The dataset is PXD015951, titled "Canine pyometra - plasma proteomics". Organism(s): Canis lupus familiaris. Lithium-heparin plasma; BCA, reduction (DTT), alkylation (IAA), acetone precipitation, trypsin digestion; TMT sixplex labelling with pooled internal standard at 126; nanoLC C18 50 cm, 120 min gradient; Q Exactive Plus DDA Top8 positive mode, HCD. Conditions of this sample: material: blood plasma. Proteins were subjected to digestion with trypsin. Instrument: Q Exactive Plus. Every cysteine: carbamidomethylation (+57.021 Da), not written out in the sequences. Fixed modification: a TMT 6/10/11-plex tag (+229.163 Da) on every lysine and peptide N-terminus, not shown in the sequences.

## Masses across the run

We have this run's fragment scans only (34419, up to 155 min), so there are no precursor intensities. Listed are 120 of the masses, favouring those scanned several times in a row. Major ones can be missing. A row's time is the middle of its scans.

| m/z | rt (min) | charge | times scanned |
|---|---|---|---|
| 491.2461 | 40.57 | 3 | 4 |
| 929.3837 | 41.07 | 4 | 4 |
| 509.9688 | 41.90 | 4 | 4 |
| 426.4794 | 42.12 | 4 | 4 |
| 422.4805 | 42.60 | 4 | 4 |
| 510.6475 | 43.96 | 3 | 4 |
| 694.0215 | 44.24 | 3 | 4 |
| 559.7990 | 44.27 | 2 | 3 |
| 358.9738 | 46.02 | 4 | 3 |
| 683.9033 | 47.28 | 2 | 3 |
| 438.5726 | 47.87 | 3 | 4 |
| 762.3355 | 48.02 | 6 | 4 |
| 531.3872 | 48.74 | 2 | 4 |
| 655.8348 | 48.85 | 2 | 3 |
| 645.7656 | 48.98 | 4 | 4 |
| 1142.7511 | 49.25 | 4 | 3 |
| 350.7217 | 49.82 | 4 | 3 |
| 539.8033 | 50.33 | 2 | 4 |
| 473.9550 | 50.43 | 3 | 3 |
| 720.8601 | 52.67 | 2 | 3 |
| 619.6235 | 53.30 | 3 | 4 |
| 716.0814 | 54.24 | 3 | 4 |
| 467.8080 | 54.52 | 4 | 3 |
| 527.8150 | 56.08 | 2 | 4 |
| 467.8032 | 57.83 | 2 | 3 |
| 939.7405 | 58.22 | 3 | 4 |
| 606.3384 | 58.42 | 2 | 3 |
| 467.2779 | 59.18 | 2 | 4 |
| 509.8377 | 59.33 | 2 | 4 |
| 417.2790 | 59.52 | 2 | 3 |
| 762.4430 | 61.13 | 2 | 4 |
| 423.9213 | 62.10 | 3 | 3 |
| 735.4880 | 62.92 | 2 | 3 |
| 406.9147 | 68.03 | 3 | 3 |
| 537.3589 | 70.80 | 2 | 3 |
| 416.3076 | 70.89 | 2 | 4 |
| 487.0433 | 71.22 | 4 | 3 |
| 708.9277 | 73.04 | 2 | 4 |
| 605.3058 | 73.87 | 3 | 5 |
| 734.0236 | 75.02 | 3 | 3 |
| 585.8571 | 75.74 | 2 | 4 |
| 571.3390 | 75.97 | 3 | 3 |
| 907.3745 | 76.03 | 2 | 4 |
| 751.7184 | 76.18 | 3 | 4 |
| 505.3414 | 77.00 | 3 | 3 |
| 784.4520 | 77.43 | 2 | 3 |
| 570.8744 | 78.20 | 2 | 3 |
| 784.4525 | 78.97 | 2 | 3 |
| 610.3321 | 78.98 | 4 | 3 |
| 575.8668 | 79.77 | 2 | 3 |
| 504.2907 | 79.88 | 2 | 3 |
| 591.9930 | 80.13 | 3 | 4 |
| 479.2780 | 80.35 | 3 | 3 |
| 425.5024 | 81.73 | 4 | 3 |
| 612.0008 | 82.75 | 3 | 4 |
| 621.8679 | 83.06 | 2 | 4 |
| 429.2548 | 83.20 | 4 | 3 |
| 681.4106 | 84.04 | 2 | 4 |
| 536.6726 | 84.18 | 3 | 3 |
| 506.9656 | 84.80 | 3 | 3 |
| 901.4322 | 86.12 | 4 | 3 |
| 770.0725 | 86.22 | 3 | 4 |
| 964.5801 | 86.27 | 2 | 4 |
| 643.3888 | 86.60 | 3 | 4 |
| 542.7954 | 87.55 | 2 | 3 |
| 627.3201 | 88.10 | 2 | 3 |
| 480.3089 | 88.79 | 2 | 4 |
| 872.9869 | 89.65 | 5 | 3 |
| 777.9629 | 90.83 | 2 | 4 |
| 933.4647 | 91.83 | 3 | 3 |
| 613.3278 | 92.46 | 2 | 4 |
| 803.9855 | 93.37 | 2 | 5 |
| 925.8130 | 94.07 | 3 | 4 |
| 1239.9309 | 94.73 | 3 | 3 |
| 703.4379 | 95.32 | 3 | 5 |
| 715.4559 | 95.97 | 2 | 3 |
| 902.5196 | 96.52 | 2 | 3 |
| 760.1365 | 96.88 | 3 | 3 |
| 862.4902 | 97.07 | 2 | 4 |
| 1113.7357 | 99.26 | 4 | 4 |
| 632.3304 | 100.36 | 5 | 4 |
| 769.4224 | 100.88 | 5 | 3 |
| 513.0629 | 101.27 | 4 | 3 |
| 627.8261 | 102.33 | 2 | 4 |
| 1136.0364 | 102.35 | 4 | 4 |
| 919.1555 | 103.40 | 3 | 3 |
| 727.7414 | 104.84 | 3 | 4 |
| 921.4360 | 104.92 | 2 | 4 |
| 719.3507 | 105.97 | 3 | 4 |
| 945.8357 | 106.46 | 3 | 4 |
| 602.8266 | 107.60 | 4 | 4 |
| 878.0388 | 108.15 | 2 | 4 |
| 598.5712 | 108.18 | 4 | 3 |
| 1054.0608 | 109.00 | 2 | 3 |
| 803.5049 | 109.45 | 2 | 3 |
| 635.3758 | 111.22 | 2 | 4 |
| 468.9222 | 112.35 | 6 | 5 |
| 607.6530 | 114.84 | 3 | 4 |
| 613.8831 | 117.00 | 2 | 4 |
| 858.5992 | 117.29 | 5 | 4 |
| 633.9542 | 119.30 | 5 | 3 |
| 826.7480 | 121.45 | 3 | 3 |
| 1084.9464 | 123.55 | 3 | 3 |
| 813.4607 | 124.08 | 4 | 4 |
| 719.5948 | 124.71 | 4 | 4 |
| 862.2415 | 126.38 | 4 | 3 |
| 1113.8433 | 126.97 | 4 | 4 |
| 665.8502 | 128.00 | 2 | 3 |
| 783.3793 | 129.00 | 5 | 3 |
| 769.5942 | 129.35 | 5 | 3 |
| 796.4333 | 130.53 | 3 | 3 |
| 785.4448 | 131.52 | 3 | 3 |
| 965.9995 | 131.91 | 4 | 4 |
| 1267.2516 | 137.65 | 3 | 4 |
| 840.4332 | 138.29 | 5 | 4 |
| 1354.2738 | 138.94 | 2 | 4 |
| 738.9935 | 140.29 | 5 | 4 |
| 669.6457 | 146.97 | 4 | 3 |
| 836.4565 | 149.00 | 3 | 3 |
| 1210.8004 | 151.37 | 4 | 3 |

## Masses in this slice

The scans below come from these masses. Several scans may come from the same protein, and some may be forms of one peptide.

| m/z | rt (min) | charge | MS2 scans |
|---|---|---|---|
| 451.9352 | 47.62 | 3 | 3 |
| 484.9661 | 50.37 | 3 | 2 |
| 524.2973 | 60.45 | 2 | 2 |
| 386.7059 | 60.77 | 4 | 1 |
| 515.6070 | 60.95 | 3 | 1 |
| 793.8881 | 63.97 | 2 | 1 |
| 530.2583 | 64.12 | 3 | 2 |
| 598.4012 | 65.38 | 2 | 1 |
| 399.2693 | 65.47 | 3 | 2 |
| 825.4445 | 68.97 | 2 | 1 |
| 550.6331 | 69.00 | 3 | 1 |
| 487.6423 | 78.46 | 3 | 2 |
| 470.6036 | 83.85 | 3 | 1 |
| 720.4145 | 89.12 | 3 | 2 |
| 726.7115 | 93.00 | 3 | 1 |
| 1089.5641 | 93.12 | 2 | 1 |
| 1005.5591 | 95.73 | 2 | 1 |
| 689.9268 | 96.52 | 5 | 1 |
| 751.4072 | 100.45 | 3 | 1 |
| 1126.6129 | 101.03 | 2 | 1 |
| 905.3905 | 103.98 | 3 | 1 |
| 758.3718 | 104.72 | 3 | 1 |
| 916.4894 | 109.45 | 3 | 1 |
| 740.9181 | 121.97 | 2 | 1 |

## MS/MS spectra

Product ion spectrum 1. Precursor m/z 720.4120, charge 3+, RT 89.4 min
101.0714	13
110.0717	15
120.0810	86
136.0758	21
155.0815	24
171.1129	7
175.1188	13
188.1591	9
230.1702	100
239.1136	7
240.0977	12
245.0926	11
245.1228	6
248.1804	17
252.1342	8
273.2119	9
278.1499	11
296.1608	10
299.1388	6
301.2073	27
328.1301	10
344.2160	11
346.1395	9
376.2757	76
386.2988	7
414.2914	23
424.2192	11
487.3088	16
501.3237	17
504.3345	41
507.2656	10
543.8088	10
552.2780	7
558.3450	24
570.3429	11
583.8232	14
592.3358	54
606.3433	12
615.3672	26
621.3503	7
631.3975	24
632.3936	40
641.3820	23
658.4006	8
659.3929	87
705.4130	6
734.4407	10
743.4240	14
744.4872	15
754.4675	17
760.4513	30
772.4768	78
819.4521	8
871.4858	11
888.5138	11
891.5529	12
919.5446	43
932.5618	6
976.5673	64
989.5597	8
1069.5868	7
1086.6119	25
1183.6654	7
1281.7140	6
Fragment annotation:
mz,ion
376.2757,y1 +K
504.3345,y2 +Q
632.3936,y3 +Q
760.4513,y4 +Q
888.5138,y5 +Q
989.5597,y6 +T
1086.6119,y7 +P
543.8088,y7 2+
1183.6654,y8 +P
592.3358,y8 2+
301.2073,b1 +A
414.2914,b2 +L
501.3237,b3 +S
558.3450,b4 +G
659.3929,b5 +T
772.4768,b6 +L
919.5446,b7 +F
976.5673,b8 +G
487.3088,y2-NH3
615.3672,y3-NH3
743.4240,y4-NH3
871.4858,y5-NH3
1069.5868,y7-NH3
583.8232,y8-NH3 2+
641.3820,b5-H2O
754.4675,b6-H2O
273.2119,a1
386.2988,a2
631.3975,a5
744.4872,a6
891.5529,a7
155.0815,internal GP
252.1342,internal GPP
278.1499,internal PPT-H2O
296.1608,internal PPT
424.2192,internal PPTQ
552.2780,internal PPTQQ
101.0714,Q immonium
120.0810,F immonium
230.1702,intact tag
Interpretation: ALSGTLFGPPTQQQQK, confident
Protein: Apoptosis inhibitor of macrophage (CD5L, W8VYQ1)

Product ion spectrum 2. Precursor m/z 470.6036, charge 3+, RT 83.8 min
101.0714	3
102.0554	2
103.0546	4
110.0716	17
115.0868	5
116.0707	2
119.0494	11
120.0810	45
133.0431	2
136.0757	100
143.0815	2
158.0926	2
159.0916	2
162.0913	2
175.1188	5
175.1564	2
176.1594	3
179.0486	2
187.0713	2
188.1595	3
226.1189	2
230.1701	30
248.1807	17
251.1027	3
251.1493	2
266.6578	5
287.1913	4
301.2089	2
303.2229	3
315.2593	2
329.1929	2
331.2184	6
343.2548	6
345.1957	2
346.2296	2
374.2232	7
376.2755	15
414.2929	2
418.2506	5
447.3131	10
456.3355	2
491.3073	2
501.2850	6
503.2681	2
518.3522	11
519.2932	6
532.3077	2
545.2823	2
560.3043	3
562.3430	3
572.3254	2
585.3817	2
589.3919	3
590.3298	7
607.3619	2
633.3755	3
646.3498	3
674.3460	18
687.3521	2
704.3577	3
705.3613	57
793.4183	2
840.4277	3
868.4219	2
Fragment annotation:
mz,ion
376.2755,y1 +K
447.3131,y2 +A
518.3522,y3 +A
589.3919,y4 +A
287.1913,b1 +G
374.2232,b2 +S
560.3043,b3 +W
674.3460,b4 +N
346.2296,a2
532.3077,a3
646.3498,a4
120.0810,F immonium
159.0916,W immonium
230.1701,intact tag
Interpretation: GSWNFAAAK, confident
Protein: Apoptosis inhibitor of macrophage (CD5L, W8VYQ1)

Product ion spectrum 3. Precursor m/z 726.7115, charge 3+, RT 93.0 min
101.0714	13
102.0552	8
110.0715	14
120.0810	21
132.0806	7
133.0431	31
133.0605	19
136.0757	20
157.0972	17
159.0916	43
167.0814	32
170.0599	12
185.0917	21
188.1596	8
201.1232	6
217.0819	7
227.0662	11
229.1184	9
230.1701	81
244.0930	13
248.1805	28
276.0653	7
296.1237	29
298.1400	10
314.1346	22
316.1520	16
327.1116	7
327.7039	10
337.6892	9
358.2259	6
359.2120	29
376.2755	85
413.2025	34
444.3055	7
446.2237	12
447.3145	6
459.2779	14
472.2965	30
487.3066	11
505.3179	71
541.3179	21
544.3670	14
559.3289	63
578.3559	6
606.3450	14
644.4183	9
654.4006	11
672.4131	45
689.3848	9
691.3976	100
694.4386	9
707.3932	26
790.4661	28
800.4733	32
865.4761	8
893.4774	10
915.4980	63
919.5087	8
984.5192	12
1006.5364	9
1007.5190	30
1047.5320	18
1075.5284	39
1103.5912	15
Fragment annotation:
mz,ion
376.2755,y1 +K
505.3179,y2 +E
691.3976,y3 +W
790.4661,y4 +V
919.5087,y5 +E
1006.5364,y6 +S
1103.5912,y7 +P
359.2120,b1 +E
472.2965,b2 +I
559.3289,b3 +S
672.4131,b4 +L
800.4733,b5 +Q
915.4980,b6 +D
1075.5284,b7 +C
487.3066,y2-H2O
337.6892,y3-NH3 2+
541.3179,b3-H2O
654.4006,b4-H2O
444.3055,a2
644.4183,a4
1047.5320,a7
157.0972,internal PS-CO
167.0814,internal PS-H2O
185.0917,internal PS
201.1232,internal IS
217.0819,internal SE
229.1184,internal EV
244.0930,internal QD
276.0653,internal DC
296.1237,internal PSE-H2O
298.1400,internal SEV-H2O
314.1346,internal PSE
316.1520,internal SEV
413.2025,internal PSEV
101.0714,Q immonium
102.0552,E immonium
133.0431,C(cam) immonium
159.0916,W immonium
230.1701,intact tag
Interpretation: EISLQDCPSEVWEK, confident
Protein: Apoptosis inhibitor of macrophage (CD5L, W8VYQ1)

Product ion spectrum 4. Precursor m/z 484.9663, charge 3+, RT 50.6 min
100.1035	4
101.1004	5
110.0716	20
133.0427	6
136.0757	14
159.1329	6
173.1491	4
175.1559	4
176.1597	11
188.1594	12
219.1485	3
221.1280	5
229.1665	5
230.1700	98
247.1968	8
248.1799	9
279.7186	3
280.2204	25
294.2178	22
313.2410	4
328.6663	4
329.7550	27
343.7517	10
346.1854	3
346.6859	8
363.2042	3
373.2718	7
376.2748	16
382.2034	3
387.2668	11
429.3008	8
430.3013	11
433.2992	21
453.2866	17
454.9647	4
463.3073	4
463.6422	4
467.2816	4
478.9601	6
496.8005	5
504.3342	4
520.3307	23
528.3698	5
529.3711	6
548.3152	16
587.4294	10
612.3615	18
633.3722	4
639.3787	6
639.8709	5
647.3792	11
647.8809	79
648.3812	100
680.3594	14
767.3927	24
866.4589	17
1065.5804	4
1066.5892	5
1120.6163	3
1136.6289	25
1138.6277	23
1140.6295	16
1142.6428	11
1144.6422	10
Fragment annotation:
mz,ion
376.2748,y1 +K
433.2992,y2 +G
520.3307,y3 +S
680.3594,y4 +C
767.3927,y5 +S
866.4589,y6 +V
587.4294,b1 +K
294.2178,b1 2+
343.7517,b2 2+ +V
387.2668,b3 2+ +S
467.2816,b4 2+ +C
478.9601,p-H2O 3+
133.0427,C(cam) immonium
230.1700,intact tag
Interpretation: KVSCSGK, confident
Protein: Apoptosis inhibitor of macrophage (CD5L, W8VYQ1)

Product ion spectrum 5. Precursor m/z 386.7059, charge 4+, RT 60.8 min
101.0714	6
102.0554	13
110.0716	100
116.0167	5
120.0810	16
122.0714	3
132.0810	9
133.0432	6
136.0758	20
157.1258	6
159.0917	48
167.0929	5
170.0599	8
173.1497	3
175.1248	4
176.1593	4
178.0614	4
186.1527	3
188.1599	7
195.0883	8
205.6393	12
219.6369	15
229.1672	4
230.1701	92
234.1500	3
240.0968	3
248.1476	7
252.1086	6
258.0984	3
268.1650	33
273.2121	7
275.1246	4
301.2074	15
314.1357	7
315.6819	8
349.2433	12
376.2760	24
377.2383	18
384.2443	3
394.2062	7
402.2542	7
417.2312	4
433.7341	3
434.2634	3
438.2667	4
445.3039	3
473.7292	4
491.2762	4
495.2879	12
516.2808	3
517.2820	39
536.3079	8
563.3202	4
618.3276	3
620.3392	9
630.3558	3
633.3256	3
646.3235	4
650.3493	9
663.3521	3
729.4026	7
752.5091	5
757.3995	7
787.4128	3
Fragment annotation:
mz,ion
376.2760,y1 +K
536.3079,y2 +C
650.3493,y3 +N
787.4128,y4 +H
394.2062,y4 2+
377.2383,b1 +F
563.3202,b2 +W
620.3392,b3 +G
757.3995,b4 +H
633.3256,y3-NH3
349.2433,a1
729.4026,a4
110.0716,H immonium
120.0810,F immonium
133.0432,C(cam) immonium
159.0917,W immonium
230.1701,intact tag
Interpretation: FWGHHNCK, confident
Protein: Apoptosis inhibitor of macrophage (CD5L, W8VYQ1)

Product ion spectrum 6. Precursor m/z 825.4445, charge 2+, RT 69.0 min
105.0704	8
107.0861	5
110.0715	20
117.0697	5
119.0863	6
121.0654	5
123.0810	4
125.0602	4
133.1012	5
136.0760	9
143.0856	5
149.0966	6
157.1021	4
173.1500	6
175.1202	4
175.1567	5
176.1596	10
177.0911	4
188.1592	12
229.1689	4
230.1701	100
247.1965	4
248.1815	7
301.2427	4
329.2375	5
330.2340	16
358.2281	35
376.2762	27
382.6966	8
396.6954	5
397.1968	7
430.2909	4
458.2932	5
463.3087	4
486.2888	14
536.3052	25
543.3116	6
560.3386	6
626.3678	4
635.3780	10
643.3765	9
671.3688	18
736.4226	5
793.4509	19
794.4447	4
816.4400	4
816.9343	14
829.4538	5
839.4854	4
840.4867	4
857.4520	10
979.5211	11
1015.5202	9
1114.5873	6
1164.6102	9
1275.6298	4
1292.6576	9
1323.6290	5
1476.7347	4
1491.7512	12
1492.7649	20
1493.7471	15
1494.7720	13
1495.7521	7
Fragment annotation:
mz,ion
376.2762,y1 +K
536.3052,y2 +C
635.3780,y3 +V
736.4226,y4 +T
793.4509,y5 +G
979.5211,y6 +W
1164.6102,y8 +GQ
1292.6576,y9 +Q
358.2281,b1 +Q
486.2888,b2 +Q
543.3116,b3 +G
671.3688,b4 +Q
857.4520,b5 +W
1015.5202,b7 +GT
1114.5873,b8 +V
1275.6298,y9-NH3
330.2340,a1
458.2932,a2
643.3765,a4
829.4538,a5
816.4400,p-H2O 2+
816.9343,p-NH3 2+
230.1701,intact tag
Interpretation: QQGQWGTVCK, confident
Protein: Apoptosis inhibitor of macrophage (CD5L, W8VYQ1)

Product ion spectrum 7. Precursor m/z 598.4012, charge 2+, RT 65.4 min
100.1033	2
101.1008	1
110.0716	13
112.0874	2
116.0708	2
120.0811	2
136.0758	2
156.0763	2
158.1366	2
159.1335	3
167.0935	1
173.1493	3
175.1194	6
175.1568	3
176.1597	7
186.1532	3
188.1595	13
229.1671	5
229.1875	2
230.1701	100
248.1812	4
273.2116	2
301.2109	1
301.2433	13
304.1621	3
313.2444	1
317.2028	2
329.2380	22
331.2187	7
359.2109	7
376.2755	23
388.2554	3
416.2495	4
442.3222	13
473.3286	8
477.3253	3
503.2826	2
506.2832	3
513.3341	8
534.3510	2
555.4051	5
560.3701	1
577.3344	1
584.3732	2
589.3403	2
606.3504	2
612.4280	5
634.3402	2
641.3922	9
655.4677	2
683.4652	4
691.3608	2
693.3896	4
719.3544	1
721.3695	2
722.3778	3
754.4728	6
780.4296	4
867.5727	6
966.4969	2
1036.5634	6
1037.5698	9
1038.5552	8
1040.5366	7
Fragment annotation:
mz,ion
376.2755,y1 +K
513.3341,y2 +H
584.3732,y3 +A
641.3922,y4 +G
754.4728,y5 +L
329.2380,b1 +V
442.3222,b2 +I
555.4051,b3 +L
612.4280,b4 +G
683.4652,b5 +A
301.2433,a1
655.4677,a5
110.0716,H immonium
230.1701,intact tag
Interpretation: VILGAHK, confident
Protein: Plasminogen (PLG, A0A8C0N481)

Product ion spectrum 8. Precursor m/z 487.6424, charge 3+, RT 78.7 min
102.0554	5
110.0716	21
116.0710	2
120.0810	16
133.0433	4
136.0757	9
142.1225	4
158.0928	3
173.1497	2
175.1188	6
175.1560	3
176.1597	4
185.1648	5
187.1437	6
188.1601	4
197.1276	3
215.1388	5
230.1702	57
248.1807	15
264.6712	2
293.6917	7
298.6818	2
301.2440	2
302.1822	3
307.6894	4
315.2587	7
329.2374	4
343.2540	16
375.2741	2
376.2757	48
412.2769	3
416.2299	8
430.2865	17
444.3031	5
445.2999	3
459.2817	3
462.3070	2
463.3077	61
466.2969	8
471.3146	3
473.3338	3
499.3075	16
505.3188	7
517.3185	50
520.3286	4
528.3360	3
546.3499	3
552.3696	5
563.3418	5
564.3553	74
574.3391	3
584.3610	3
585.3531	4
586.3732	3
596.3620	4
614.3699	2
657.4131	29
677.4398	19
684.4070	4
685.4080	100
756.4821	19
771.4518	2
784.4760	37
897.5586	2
Fragment annotation:
mz,ion
376.2757,y1 +K
463.3077,y2 +S
564.3553,y3 +T
677.4398,y4 +I
343.2540,b1 +L
430.2865,b2 +S
517.3185,b3 +S
614.3699,b4 +P
685.4080,b5 +A
784.4760,b6 +V
897.5586,b7 +I
445.2999,y2-H2O
546.3499,y3-H2O
412.2769,b2-H2O
499.3075,b3-H2O
596.3620,b4-H2O
315.2587,a1
586.3732,a4
657.4131,a5
756.4821,a6
187.1437,internal IT-CO
197.1276,internal IT-H2O
215.1388,internal IT
230.1702,intact tag
Interpretation: LSSPAVITSK, confident
Protein: Plasminogen (PLG, A0A8C0N481)

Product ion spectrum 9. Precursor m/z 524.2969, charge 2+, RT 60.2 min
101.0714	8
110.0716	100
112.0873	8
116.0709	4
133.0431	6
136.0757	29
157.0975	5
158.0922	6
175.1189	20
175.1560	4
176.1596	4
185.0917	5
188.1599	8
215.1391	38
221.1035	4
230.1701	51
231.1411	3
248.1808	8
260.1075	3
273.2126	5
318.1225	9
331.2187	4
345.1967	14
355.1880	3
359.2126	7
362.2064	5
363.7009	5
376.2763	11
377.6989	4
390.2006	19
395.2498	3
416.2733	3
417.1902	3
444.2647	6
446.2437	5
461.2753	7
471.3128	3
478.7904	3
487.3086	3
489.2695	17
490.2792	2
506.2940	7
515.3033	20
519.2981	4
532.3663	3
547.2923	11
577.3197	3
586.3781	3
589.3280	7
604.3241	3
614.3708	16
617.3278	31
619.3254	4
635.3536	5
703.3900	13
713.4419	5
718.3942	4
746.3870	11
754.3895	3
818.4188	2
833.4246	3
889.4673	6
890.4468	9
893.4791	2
Fragment annotation:
mz,ion
175.1189,y1 +R
604.3241,y5
703.3900,y6 +V
345.1967,b1 +D
444.2647,b2 +V
515.3033,b3 +A
614.3708,b4 +V
713.4419,b5 +V
158.0922,y1-NH3
318.1225,y2-NH3
417.1902,y3-NH3
416.2733,a2
487.3086,a3
586.3781,a4
112.0873,R-NH3 immonium
133.0431,C(cam) immonium
230.1701,intact tag
Interpretation: DVAVVCR, confident
Protein: Apoptosis inhibitor of macrophage (CD5L, W8VYQ1)

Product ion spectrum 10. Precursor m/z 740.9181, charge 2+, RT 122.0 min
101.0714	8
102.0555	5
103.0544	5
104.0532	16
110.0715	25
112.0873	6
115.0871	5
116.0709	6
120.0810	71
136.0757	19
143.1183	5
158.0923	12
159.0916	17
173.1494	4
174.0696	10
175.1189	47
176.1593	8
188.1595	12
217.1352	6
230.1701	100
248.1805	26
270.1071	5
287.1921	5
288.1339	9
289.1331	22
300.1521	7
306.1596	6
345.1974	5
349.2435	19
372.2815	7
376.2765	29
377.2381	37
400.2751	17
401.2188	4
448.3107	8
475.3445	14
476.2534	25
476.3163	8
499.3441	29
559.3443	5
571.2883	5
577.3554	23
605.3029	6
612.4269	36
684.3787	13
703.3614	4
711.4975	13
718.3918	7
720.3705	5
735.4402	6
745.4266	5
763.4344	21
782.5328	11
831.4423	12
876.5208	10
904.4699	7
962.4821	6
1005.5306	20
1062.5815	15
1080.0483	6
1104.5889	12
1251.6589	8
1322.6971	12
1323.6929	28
Fragment annotation:
mz,ion
175.1189,y1 +R
306.1596,y2 +M
605.3029,y5 +EGI
718.3918,y6 +I
904.4699,y7 +W
1104.5889,y9 +VT
377.2381,b1 +F
577.3554,b3 +VT
763.4344,b4 +W
876.5208,b5 +I
1062.5815,b7 +EG
158.0923,y1-NH3
289.1331,y2-NH3
559.3443,b3-H2O
745.4266,b4-H2O
349.2435,a1
448.3107,a2
735.4402,a4
288.1339,internal TW
401.2188,internal TWI
102.0555,E immonium
104.0532,M immonium
112.0873,R-NH3 immonium
120.0810,F immonium
159.0916,W immonium
230.1701,intact tag
Interpretation: FVTWIEGIMR, confident
Protein: Plasminogen (PLG, A0A8C0N481)

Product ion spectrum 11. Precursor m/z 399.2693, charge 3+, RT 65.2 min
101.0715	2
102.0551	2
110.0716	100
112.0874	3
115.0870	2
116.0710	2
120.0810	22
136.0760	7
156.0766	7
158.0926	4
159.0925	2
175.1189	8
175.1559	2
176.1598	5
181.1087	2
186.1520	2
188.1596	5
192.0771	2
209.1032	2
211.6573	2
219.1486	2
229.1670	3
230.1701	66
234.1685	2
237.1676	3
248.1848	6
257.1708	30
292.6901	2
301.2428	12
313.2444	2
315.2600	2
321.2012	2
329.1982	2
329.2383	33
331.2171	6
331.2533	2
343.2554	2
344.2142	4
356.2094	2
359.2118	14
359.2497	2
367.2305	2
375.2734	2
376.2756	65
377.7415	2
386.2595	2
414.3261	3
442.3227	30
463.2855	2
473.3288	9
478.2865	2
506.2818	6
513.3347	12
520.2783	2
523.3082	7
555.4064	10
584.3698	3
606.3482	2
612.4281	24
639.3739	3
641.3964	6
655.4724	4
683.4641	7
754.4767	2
Same neutral mass as scan 7, in a different charge state and at about the same time. Shared peaks include that scan's b3, b4, b5, y1, y2, y3, y4 and y5.
Fragment annotation:
mz,ion
376.2756,y1 +K
513.3347,y2 +H
257.1708,y2 2+
584.3698,y3 +A
292.6901,y3 2+
641.3964,y4 +G
321.2012,y4 2+
754.4767,y5 +L
377.7415,y5 2+
329.2383,b1 +V
442.3227,b2 +I
555.4064,b3 +L
612.4281,b4 +G
683.4641,b5 +A
359.2497,y1-NH3
301.2428,a1
414.3261,a2
655.4724,a5
181.1087,internal AH-CO
209.1032,internal AH
110.0716,H immonium
230.1701,intact tag
Interpretation: VILGAHK, confident
Protein: Plasminogen (PLG, A0A8C0N481)

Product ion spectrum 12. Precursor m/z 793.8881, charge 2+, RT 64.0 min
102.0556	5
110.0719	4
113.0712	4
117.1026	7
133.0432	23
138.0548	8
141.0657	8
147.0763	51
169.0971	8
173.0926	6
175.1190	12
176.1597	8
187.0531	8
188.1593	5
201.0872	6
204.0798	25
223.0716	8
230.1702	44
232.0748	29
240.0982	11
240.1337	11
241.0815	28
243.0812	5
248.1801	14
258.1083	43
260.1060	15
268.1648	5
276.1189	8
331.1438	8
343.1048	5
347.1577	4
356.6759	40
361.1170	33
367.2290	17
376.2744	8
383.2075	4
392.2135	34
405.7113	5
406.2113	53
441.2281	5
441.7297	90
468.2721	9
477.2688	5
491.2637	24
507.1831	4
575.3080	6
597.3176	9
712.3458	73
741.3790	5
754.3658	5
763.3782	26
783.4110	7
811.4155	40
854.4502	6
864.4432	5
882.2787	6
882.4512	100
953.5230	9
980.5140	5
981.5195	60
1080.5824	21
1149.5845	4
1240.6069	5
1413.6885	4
Fragment annotation:
mz,ion
147.0763,y1 +Q
276.1189,y2 +E
347.1577,y3 +A
507.1831,y4 +C
367.2290,b1 +H
468.2721,b2 +T
597.3176,b3 +E
712.3458,b4 +D
811.4155,b5 +V
882.4512,b6 +A
441.7297,b6 2+
981.5195,b7 +V
491.2637,b7 2+
1080.5824,b8 +V
258.1083,y2-H2O
864.4432,b6-H2O
854.4502,a6
953.5230,a7
173.0926,internal AE-CO
201.0872,internal AE
204.0798,internal CA-CO
232.0748,internal CA
260.1060,internal VC
331.1438,internal VCA
343.1048,internal CAE-H2O
361.1170,internal CAE
102.0556,E immonium
110.0719,H immonium
133.0432,C(cam) immonium
230.1702,intact tag
Interpretation: HTEDVAVVCAEQ, confident
Protein: Apoptosis inhibitor of macrophage (CD5L, W8VYQ1)

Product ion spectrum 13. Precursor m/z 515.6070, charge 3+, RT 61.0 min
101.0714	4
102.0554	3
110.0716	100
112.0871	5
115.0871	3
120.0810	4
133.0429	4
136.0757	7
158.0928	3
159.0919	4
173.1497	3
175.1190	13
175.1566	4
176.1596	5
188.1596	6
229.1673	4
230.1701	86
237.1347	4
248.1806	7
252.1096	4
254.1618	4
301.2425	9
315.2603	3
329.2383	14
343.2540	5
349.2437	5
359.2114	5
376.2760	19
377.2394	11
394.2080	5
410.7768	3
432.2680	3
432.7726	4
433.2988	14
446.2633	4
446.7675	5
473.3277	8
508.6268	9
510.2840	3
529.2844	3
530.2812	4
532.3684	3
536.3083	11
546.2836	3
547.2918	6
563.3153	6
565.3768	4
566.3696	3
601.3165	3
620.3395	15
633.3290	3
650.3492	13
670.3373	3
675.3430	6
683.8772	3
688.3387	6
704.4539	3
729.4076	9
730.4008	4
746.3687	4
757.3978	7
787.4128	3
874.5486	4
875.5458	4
Fragment annotation:
mz,ion
376.2760,y1 +K
536.3083,y2 +C
650.3492,y3 +N
787.4128,y4 +H
394.2080,y4 2+
377.2394,b1 +F
563.3153,b2 +W
620.3395,b3 +G
757.3978,b4 +H
633.3290,y3-NH3
349.2437,a1
729.4076,a4
110.0716,H immonium
120.0810,F immonium
133.0429,C(cam) immonium
159.0919,W immonium
230.1701,intact tag
Interpretation: FWGHHNCK via the M+1 peak, confident
Protein: Apoptosis inhibitor of macrophage (CD5L, W8VYQ1)

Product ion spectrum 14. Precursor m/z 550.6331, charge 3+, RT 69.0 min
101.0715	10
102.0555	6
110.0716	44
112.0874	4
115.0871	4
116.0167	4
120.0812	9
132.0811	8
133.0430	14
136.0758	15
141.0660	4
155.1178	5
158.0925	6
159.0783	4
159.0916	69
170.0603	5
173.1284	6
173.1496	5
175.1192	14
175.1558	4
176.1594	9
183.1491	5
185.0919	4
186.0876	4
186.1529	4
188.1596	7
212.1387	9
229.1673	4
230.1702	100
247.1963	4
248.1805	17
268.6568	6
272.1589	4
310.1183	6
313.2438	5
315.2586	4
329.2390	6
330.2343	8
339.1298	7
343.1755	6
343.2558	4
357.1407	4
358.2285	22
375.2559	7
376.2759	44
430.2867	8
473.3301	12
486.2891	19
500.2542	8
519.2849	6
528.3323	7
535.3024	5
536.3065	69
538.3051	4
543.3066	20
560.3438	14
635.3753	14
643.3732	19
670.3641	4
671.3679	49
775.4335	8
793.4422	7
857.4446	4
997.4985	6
Same neutral mass as scan 6, at another charge and at about the same time. Recurring here: scan 6's b2, b3, b4, b5, y1, y2, y3 and y5.
Fragment annotation:
mz,ion
376.2759,y1 +K
536.3065,y2 +C
268.6568,y2 2+
635.3753,y3 +V
793.4422,y5 +GT
358.2285,b1 +Q
486.2891,b2 +Q
543.3066,b3 +G
671.3679,b4 +Q
857.4446,b5 +W
519.2849,y2-NH3
775.4335,y5-H2O
997.4985,b7-H2O
330.2343,a1
643.3732,a4
141.0660,internal GT-H2O
158.0925,internal QG-CO
159.0783,internal GT
186.0876,internal QG
101.0715,Q immonium
133.0430,C(cam) immonium
159.0916,W immonium
230.1702,intact tag
Interpretation: QQGQWGTVCK, confident
Protein: Apoptosis inhibitor of macrophage (CD5L, W8VYQ1)

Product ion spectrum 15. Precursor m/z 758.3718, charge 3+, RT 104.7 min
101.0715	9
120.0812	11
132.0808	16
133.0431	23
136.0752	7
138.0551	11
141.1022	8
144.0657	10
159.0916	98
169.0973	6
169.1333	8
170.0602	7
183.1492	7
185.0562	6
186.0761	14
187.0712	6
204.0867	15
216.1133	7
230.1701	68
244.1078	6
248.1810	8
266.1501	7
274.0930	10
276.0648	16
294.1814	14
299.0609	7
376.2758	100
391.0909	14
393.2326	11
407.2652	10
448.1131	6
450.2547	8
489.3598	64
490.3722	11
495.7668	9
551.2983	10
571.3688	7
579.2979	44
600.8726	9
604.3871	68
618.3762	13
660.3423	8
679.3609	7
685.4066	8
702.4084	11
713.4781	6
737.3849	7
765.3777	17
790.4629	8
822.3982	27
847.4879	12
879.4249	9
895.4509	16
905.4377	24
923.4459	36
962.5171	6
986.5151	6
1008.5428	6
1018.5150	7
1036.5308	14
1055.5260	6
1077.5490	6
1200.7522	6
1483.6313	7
Fragment annotation:
mz,ion
376.2758,y1 +K
489.3598,y2 +I
604.3871,y3 +D
790.4629,y4 +W
847.4879,y5 +G
962.5171,y6 +D
1077.5490,y7 +D
393.2326,b1 +Y
450.2547,b2 +G
579.2979,b3 +E
765.3777,b4 +W
822.3982,b5 +G
923.4459,b6 +T
1036.5308,b7 +I
1483.6313,b11
294.1814,y3-NH3 2+
905.4377,b6-H2O
1018.5150,b7-H2O
551.2983,a3
737.3849,a4
895.4509,a6
187.0712,internal GE
216.1133,internal WG-CO
244.1078,internal WG
276.0648,internal CD
391.0909,internal CDD
448.1131,internal CDDG
133.0431,C(cam) immonium
136.0752,Y immonium
159.0916,W immonium
230.1701,intact tag
Interpretation: YGEWGTICDDGWDIK, confident
Protein: Apoptosis inhibitor of macrophage (CD5L, W8VYQ1)

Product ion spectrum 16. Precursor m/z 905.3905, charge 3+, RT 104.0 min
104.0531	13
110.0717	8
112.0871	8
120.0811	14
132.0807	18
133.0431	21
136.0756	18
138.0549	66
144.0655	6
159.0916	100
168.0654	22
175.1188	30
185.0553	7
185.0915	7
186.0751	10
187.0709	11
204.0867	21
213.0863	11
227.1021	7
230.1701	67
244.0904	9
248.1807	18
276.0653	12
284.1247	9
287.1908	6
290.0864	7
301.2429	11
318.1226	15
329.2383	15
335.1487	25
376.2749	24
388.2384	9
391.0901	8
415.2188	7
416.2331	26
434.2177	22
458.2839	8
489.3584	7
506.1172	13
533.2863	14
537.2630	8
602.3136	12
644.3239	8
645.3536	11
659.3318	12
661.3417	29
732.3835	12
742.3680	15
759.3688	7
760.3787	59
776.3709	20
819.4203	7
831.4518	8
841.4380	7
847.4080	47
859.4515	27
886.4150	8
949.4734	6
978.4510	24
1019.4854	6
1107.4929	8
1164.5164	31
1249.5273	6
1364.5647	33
Fragment annotation:
mz,ion
175.1188,y1 +R
335.1487,y2 +C
434.2177,y3 +V
533.2863,y4 +V
661.3417,y5 +Q
776.3709,y6 +D
847.4080,y7 +A
978.4510,y8 +M
1107.4929,y9 +E
1164.5164,y10 +G
287.1908,b1 +G
416.2331,b2 +E
602.3136,b3 +W
659.3318,b4 +G
760.3787,b5 +T
859.4515,b6 +V
1019.4854,b7 +C
1249.5273,b9 +DD
1364.5647,b10 +D
318.1226,y2-NH3
644.3239,y5-NH3
742.3680,b5-H2O
841.4380,b6-H2O
388.2384,a2
732.3835,a5
831.4518,a6
187.0709,internal GE
244.0904,internal DQ
276.0653,internal CD
391.0901,internal CDD
506.1172,internal CDDD
104.0531,M immonium
112.0871,R-NH3 immonium
133.0431,C(cam) immonium
159.0916,W immonium
230.1701,intact tag
Interpretation: GEWGTVCDDDWGEMADQVVCR, confident
Protein: Apoptosis inhibitor of macrophage (CD5L, W8VYQ1)

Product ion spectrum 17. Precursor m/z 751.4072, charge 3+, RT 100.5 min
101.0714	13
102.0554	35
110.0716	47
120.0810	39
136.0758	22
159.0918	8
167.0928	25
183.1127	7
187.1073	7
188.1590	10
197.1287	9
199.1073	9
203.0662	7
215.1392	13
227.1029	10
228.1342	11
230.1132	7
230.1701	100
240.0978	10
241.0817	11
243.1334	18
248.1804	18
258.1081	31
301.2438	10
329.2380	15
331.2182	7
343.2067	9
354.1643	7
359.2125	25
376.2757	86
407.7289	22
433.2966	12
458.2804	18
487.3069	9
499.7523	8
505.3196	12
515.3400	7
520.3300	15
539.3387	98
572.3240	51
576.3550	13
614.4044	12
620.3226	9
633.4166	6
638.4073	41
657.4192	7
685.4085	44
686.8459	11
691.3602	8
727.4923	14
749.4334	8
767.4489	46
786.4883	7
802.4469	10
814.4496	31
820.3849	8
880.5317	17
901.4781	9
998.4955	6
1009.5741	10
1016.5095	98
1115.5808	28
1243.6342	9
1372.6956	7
Fragment annotation:
mz,ion
376.2757,y1 +K
539.3387,y2 +Y
638.4073,y3 +V
767.4489,y4 +E
880.5317,y5 +I
1009.5741,y6 +E
359.2125,b1 +E
458.2804,b2 +V
572.3240,b3 +N
685.4085,b4 +L
814.4496,b5 +E
901.4781,b6 +S
1016.5095,b7 +D
1115.5808,b8 +V
1243.6342,b9 +Q
749.4334,y4-H2O
998.4955,b7-H2O
331.2182,a1
203.0662,internal SD
215.1392,internal LE-CO
228.1342,internal NL
230.1132,internal QE-CO
240.0978,internal QE-H2O
243.1334,internal LE
258.1081,internal QE
101.0714,Q immonium
102.0554,E immonium
136.0758,Y immonium
230.1701,intact tag
Interpretation: EVNLESDVQEIEVYK, confident
Protein: Plasminogen (PLG, A0A8C0N481)

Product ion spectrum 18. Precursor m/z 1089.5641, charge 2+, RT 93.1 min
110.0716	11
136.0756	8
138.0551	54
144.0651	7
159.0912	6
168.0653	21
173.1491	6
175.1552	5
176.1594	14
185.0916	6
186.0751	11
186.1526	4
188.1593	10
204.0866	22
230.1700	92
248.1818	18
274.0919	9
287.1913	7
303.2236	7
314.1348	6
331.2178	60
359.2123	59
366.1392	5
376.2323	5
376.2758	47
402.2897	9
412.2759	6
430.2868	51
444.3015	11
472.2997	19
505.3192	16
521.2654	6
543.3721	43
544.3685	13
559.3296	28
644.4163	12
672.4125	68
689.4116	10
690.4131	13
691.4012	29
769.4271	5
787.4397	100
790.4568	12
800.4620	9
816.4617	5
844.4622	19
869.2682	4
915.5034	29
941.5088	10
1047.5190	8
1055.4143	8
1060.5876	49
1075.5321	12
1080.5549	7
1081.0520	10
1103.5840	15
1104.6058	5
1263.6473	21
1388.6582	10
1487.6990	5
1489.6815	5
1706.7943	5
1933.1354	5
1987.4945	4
The same neutral mass as scan 3, at another charge and at about the same time. The peaks in common include that scan's b5, b6, b7, y1, y2, y3, y4 and y7.
Fragment annotation:
mz,ion
376.2758,y1 +K
505.3192,y2 +E
691.4012,y3 +W
790.4568,y4 +V
1103.5840,y7 +PSE
1263.6473,y8 +C
1706.7943,y12
359.2123,b1 +E
472.2997,b2 +I
559.3296,b3 +S
672.4125,b4 +L
800.4620,b5 +Q
915.5034,b6 +D
1075.5321,b7 +C
1388.6582,b10 +PSE
1487.6990,b11 +V
1489.6815,y10-NH3
331.2178,a1
444.3015,a2
644.4163,a4
1080.5549,p-H2O 2+
1081.0520,p-NH3 2+
185.0916,internal PS
314.1348,internal PSE
159.0912,W immonium
230.1700,intact tag
Interpretation: EISLQDCPSEVWEK, confident
Protein: Apoptosis inhibitor of macrophage (CD5L, W8VYQ1)

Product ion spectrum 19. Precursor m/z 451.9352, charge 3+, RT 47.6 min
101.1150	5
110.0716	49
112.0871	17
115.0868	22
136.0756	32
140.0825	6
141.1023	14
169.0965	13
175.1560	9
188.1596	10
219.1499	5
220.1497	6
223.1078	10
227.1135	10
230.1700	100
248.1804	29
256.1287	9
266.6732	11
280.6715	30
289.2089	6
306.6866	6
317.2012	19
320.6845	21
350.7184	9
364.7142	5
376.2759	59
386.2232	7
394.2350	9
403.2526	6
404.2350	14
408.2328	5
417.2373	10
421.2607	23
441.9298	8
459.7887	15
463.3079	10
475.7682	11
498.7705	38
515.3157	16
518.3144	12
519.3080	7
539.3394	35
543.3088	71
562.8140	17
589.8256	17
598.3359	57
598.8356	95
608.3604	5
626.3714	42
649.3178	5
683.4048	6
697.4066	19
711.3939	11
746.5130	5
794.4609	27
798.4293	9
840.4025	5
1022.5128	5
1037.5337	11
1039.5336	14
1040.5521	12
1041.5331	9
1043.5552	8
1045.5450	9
Fragment annotation:
mz,ion
376.2759,y1 +K
539.3394,y2 +Y
626.3714,y3 +S
697.4066,y4 +A
794.4609,y5 +P
317.2012,b1 +S
404.2350,b2 +S
280.6715,b3 2+ +R
364.7142,b5 2+ +PA
408.2328,b6 2+ +S
608.3604,y3-H2O
386.2232,b2-H2O
543.3088,b3-NH3
320.6845,b4-NH3 2+
711.3939,b5-NH3
798.4293,b6-NH3
289.2089,a1
256.1287,internal PAS
112.0871,R-NH3 immonium
136.0756,Y immonium
230.1700,intact tag
Interpretation: SSRPASYK, confident
Protein: Plasminogen (PLG, A0A8C0N481)

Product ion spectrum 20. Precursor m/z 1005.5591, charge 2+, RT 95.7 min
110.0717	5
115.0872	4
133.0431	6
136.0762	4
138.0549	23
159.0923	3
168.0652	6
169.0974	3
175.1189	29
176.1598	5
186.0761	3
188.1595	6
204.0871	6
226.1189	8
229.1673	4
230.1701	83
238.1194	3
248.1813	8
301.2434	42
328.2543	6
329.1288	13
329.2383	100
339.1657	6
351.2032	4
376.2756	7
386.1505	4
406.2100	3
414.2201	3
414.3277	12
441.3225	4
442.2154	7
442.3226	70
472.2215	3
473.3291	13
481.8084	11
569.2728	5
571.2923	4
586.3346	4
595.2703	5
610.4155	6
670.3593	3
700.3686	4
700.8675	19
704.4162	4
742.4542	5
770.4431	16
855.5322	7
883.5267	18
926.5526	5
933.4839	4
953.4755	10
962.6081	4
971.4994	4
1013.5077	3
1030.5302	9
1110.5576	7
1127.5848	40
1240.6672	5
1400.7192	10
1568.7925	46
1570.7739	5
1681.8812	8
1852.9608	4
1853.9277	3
Fragment annotation:
mz,ion
175.1189,y1 +R
933.4839,y8
1030.5302,y9 +P
1127.5848,y10 +P
1240.6672,y11 +L
1568.7925,y14 +PAC
1681.8812,y15 +I
329.2383,b1 +V
442.3226,b2 +I
610.4155,b4 +PA
770.4431,b5 +C
883.5267,b6 +L
1013.5077,y9-NH3
1110.5576,y10-NH3
301.2434,a1
414.3277,a2
855.5322,a6
169.0974,internal PA
329.1288,internal PAC
406.2100,internal PPPN
442.2154,internal IPAC
472.2215,internal PPNY
569.2728,internal PPPNY
670.3593,internal PPNYVV
133.0431,C(cam) immonium
136.0762,Y immonium
230.1701,intact tag
Interpretation: VIPACLPPPNYVVADR, confident
Protein: Plasminogen (PLG, A0A8C0N481)

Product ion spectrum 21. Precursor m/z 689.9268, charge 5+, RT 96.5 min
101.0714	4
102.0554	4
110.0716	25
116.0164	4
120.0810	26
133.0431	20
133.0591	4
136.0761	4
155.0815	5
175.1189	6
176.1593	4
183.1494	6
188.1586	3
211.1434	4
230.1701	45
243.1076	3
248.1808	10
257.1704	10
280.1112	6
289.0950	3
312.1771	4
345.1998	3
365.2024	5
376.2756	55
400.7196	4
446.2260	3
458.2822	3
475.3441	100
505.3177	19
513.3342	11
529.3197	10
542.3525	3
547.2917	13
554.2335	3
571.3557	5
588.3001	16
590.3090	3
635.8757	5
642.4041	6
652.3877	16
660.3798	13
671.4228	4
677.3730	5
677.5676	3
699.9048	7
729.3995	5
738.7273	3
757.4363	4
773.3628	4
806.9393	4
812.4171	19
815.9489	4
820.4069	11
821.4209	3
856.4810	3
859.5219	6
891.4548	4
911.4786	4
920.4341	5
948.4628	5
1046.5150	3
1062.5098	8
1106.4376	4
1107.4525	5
Fragment annotation:
mz,ion
376.2756,y1 +K
505.3177,y2 +E
652.3877,y3 +F
812.4171,y4 +C
911.4786,y5 +V
547.2917,b3 +STE
660.3798,b4 +L
820.4069,b5 +C
948.4628,b7 +AG
1062.5098,b8 +N
243.1076,internal AGN
289.0950,internal CAG
101.0714,Q immonium
102.0554,E immonium
120.0810,F immonium
133.0431,C(cam) immonium
230.1701,intact tag
Interpretation: STELCAGNLAGGTDSCQGDSGGPLVCFEK, fairly confident
Protein: Plasminogen (PLG, A0A8C0N481)

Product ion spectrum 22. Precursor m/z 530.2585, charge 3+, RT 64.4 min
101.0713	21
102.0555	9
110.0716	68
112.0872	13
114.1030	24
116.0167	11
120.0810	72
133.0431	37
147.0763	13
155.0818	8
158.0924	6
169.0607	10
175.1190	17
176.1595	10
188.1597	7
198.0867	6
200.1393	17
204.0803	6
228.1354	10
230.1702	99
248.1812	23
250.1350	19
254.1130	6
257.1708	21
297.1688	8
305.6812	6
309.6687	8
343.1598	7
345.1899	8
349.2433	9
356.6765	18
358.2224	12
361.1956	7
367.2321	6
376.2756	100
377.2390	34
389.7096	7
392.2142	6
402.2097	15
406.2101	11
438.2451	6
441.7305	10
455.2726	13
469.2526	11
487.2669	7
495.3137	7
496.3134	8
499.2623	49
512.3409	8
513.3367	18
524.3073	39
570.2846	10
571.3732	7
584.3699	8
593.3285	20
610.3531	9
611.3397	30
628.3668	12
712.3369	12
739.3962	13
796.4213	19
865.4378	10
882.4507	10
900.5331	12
Fragment annotation: none
Interpretation: unassigned

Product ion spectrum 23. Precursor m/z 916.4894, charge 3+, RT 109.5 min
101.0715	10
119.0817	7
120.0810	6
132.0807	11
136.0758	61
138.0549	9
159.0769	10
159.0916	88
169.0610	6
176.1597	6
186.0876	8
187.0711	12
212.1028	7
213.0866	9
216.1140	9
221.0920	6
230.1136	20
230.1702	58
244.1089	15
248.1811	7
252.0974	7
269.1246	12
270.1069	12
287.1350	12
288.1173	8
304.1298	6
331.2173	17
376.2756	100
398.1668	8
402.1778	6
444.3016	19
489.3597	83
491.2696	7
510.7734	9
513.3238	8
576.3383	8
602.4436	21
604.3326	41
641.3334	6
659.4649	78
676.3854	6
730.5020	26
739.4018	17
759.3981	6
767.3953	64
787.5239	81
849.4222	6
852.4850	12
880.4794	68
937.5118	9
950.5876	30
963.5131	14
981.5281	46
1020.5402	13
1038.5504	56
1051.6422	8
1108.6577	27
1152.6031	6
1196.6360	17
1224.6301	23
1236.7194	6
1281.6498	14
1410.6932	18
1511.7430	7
Fragment annotation:
mz,ion
376.2756,y1 +K
489.3597,y2 +L
602.4436,y3 +L
659.4649,y4 +G
730.5020,y5 +A
787.5239,y6 +G
950.5876,y7 +Y
1051.6422,y8 +T
1108.6577,y9 +G
1236.7194,y10 +Q
331.2173,b1 +T
444.3016,b2 +L
604.3326,b3 +C
767.3953,b4 +Y
880.4794,b5 +I
981.5281,b6 +T
1038.5504,b7 +G
1224.6301,b8 +W
1281.6498,b9 +G
1410.6932,b10 +E
1511.7430,b11 +T
963.5131,b6-H2O
1020.5402,b7-H2O
576.3383,a3
739.4018,a4
852.4850,a5
1196.6360,a8
159.0769,internal TG
169.0610,internal GE-H2O
186.0876,internal QG
187.0711,internal GE
212.1028,internal TQ-H2O
216.1140,internal GW-CO
221.0920,internal YG
230.1136,internal TQ
244.1089,internal GW
269.1246,internal TQG-H2O
270.1069,internal GET-H2O
287.1350,internal TQG
288.1173,internal GET
402.1778,internal TGWG
101.0715,Q immonium
136.0758,Y immonium
159.0916,W immonium
230.1702,intact tag
Interpretation: TLCYITGWGETQGTYGAGLLK, confident
Protein: Plasminogen (PLG, A0A8C0N481)

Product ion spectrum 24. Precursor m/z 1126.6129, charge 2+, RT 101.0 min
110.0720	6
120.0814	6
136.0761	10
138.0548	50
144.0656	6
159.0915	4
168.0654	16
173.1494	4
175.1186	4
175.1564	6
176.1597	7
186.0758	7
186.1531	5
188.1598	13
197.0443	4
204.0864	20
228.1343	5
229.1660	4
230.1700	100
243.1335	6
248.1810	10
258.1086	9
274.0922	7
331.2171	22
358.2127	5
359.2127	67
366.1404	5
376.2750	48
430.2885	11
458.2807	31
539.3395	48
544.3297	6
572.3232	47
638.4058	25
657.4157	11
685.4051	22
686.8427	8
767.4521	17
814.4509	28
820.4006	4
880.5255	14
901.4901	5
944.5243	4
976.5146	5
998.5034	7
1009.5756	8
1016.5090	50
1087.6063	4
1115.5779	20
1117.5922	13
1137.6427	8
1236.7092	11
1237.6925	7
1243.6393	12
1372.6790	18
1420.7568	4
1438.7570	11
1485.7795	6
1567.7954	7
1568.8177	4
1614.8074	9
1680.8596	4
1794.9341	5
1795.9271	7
The same neutral mass as scan 17, at another charge. Shared peaks include that scan's b8, b9, y1, y2, y3, y4, y5 and y6.
Fragment annotation:
mz,ion
376.2750,y1 +K
539.3395,y2 +Y
638.4058,y3 +V
767.4521,y4 +E
880.5255,y5 +I
1009.5756,y6 +E
1137.6427,y7 +Q
1236.7092,y8 +V
1438.7570,y10 +SD
1567.7954,y11 +E
1794.9341,y13 +NL
359.2127,b1 +E
458.2807,b2 +V
572.3232,b3 +N
685.4051,b4 +L
814.4509,b5 +E
901.4901,b6 +S
1016.5090,b7 +D
1115.5779,b8 +V
1243.6393,b9 +Q
1372.6790,b10 +E
1485.7795,b11 +I
1614.8074,b12 +E
1420.7568,y10-H2O
998.5034,b7-H2O
331.2171,a1
430.2885,a2
544.3297,a3
657.4157,a4
1117.5922,p-H2O 2+
228.1343,internal NL
243.1335,internal LE
258.1086,internal QE
136.0761,Y immonium
230.1700,intact tag
1795.9271,y13 isotope
Interpretation: EVNLESDVQEIEVYK, confident
Protein: Plasminogen (PLG, A0A8C0N481)

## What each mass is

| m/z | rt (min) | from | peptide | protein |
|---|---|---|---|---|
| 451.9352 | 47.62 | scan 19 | SSRPASYK | PLG |
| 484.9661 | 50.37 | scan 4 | KVSCSGK | CD5L |
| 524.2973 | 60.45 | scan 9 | DVAVVCR | CD5L |
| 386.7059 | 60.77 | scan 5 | FWGHHNCK | CD5L |
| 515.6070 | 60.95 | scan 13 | FWGHHNCK via the M+1 peak | CD5L |
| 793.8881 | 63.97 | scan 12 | HTEDVAVVCAEQ | CD5L |
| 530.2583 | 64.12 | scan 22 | unassigned | - |
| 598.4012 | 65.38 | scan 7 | VILGAHK | PLG |
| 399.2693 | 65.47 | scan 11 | VILGAHK | PLG |
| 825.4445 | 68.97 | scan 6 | QQGQWGTVCK | CD5L |
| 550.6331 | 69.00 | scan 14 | QQGQWGTVCK | CD5L |
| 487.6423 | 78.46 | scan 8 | LSSPAVITSK | PLG |
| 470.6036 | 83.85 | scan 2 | GSWNFAAAK | CD5L |
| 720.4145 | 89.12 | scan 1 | ALSGTLFGPPTQQQQK | CD5L |
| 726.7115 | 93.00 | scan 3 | EISLQDCPSEVWEK | CD5L |
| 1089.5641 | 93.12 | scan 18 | EISLQDCPSEVWEK | CD5L |
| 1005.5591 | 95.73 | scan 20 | VIPACLPPPNYVVADR | PLG |
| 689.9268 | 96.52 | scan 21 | STELCAGNLAGGTDSCQGDSGGPLVCFEK | PLG |
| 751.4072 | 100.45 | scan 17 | EVNLESDVQEIEVYK | PLG |
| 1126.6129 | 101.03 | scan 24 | EVNLESDVQEIEVYK | PLG |
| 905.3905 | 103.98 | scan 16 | GEWGTVCDDDWGEMADQVVCR | CD5L |
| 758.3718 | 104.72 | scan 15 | YGEWGTICDDGWDIK | CD5L |
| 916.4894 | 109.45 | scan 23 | TLCYITGWGETQGTYGAGLLK | PLG |
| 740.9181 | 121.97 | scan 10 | FVTWIEGIMR | PLG |

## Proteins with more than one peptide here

- Scans 1, 2, 3, 4, 5, 6, 9, 12, 13, 14, 15, 16 and 18: 10 peptides of Apoptosis inhibitor of macrophage (CD5L, W8VYQ1). These scans cover residues 42-63, 73-88, 147-165, 197-217, 255-275 and 321-340 of its 340 residues.
- Scans 7, 8, 10, 11, 17, 19, 20, 21, 23 and 24: 8 peptides of Plasminogen (PLG, A0A8C0N481). These scans cover residues 629-658, 673-719, 743-771 and 801-810 of its 812 residues.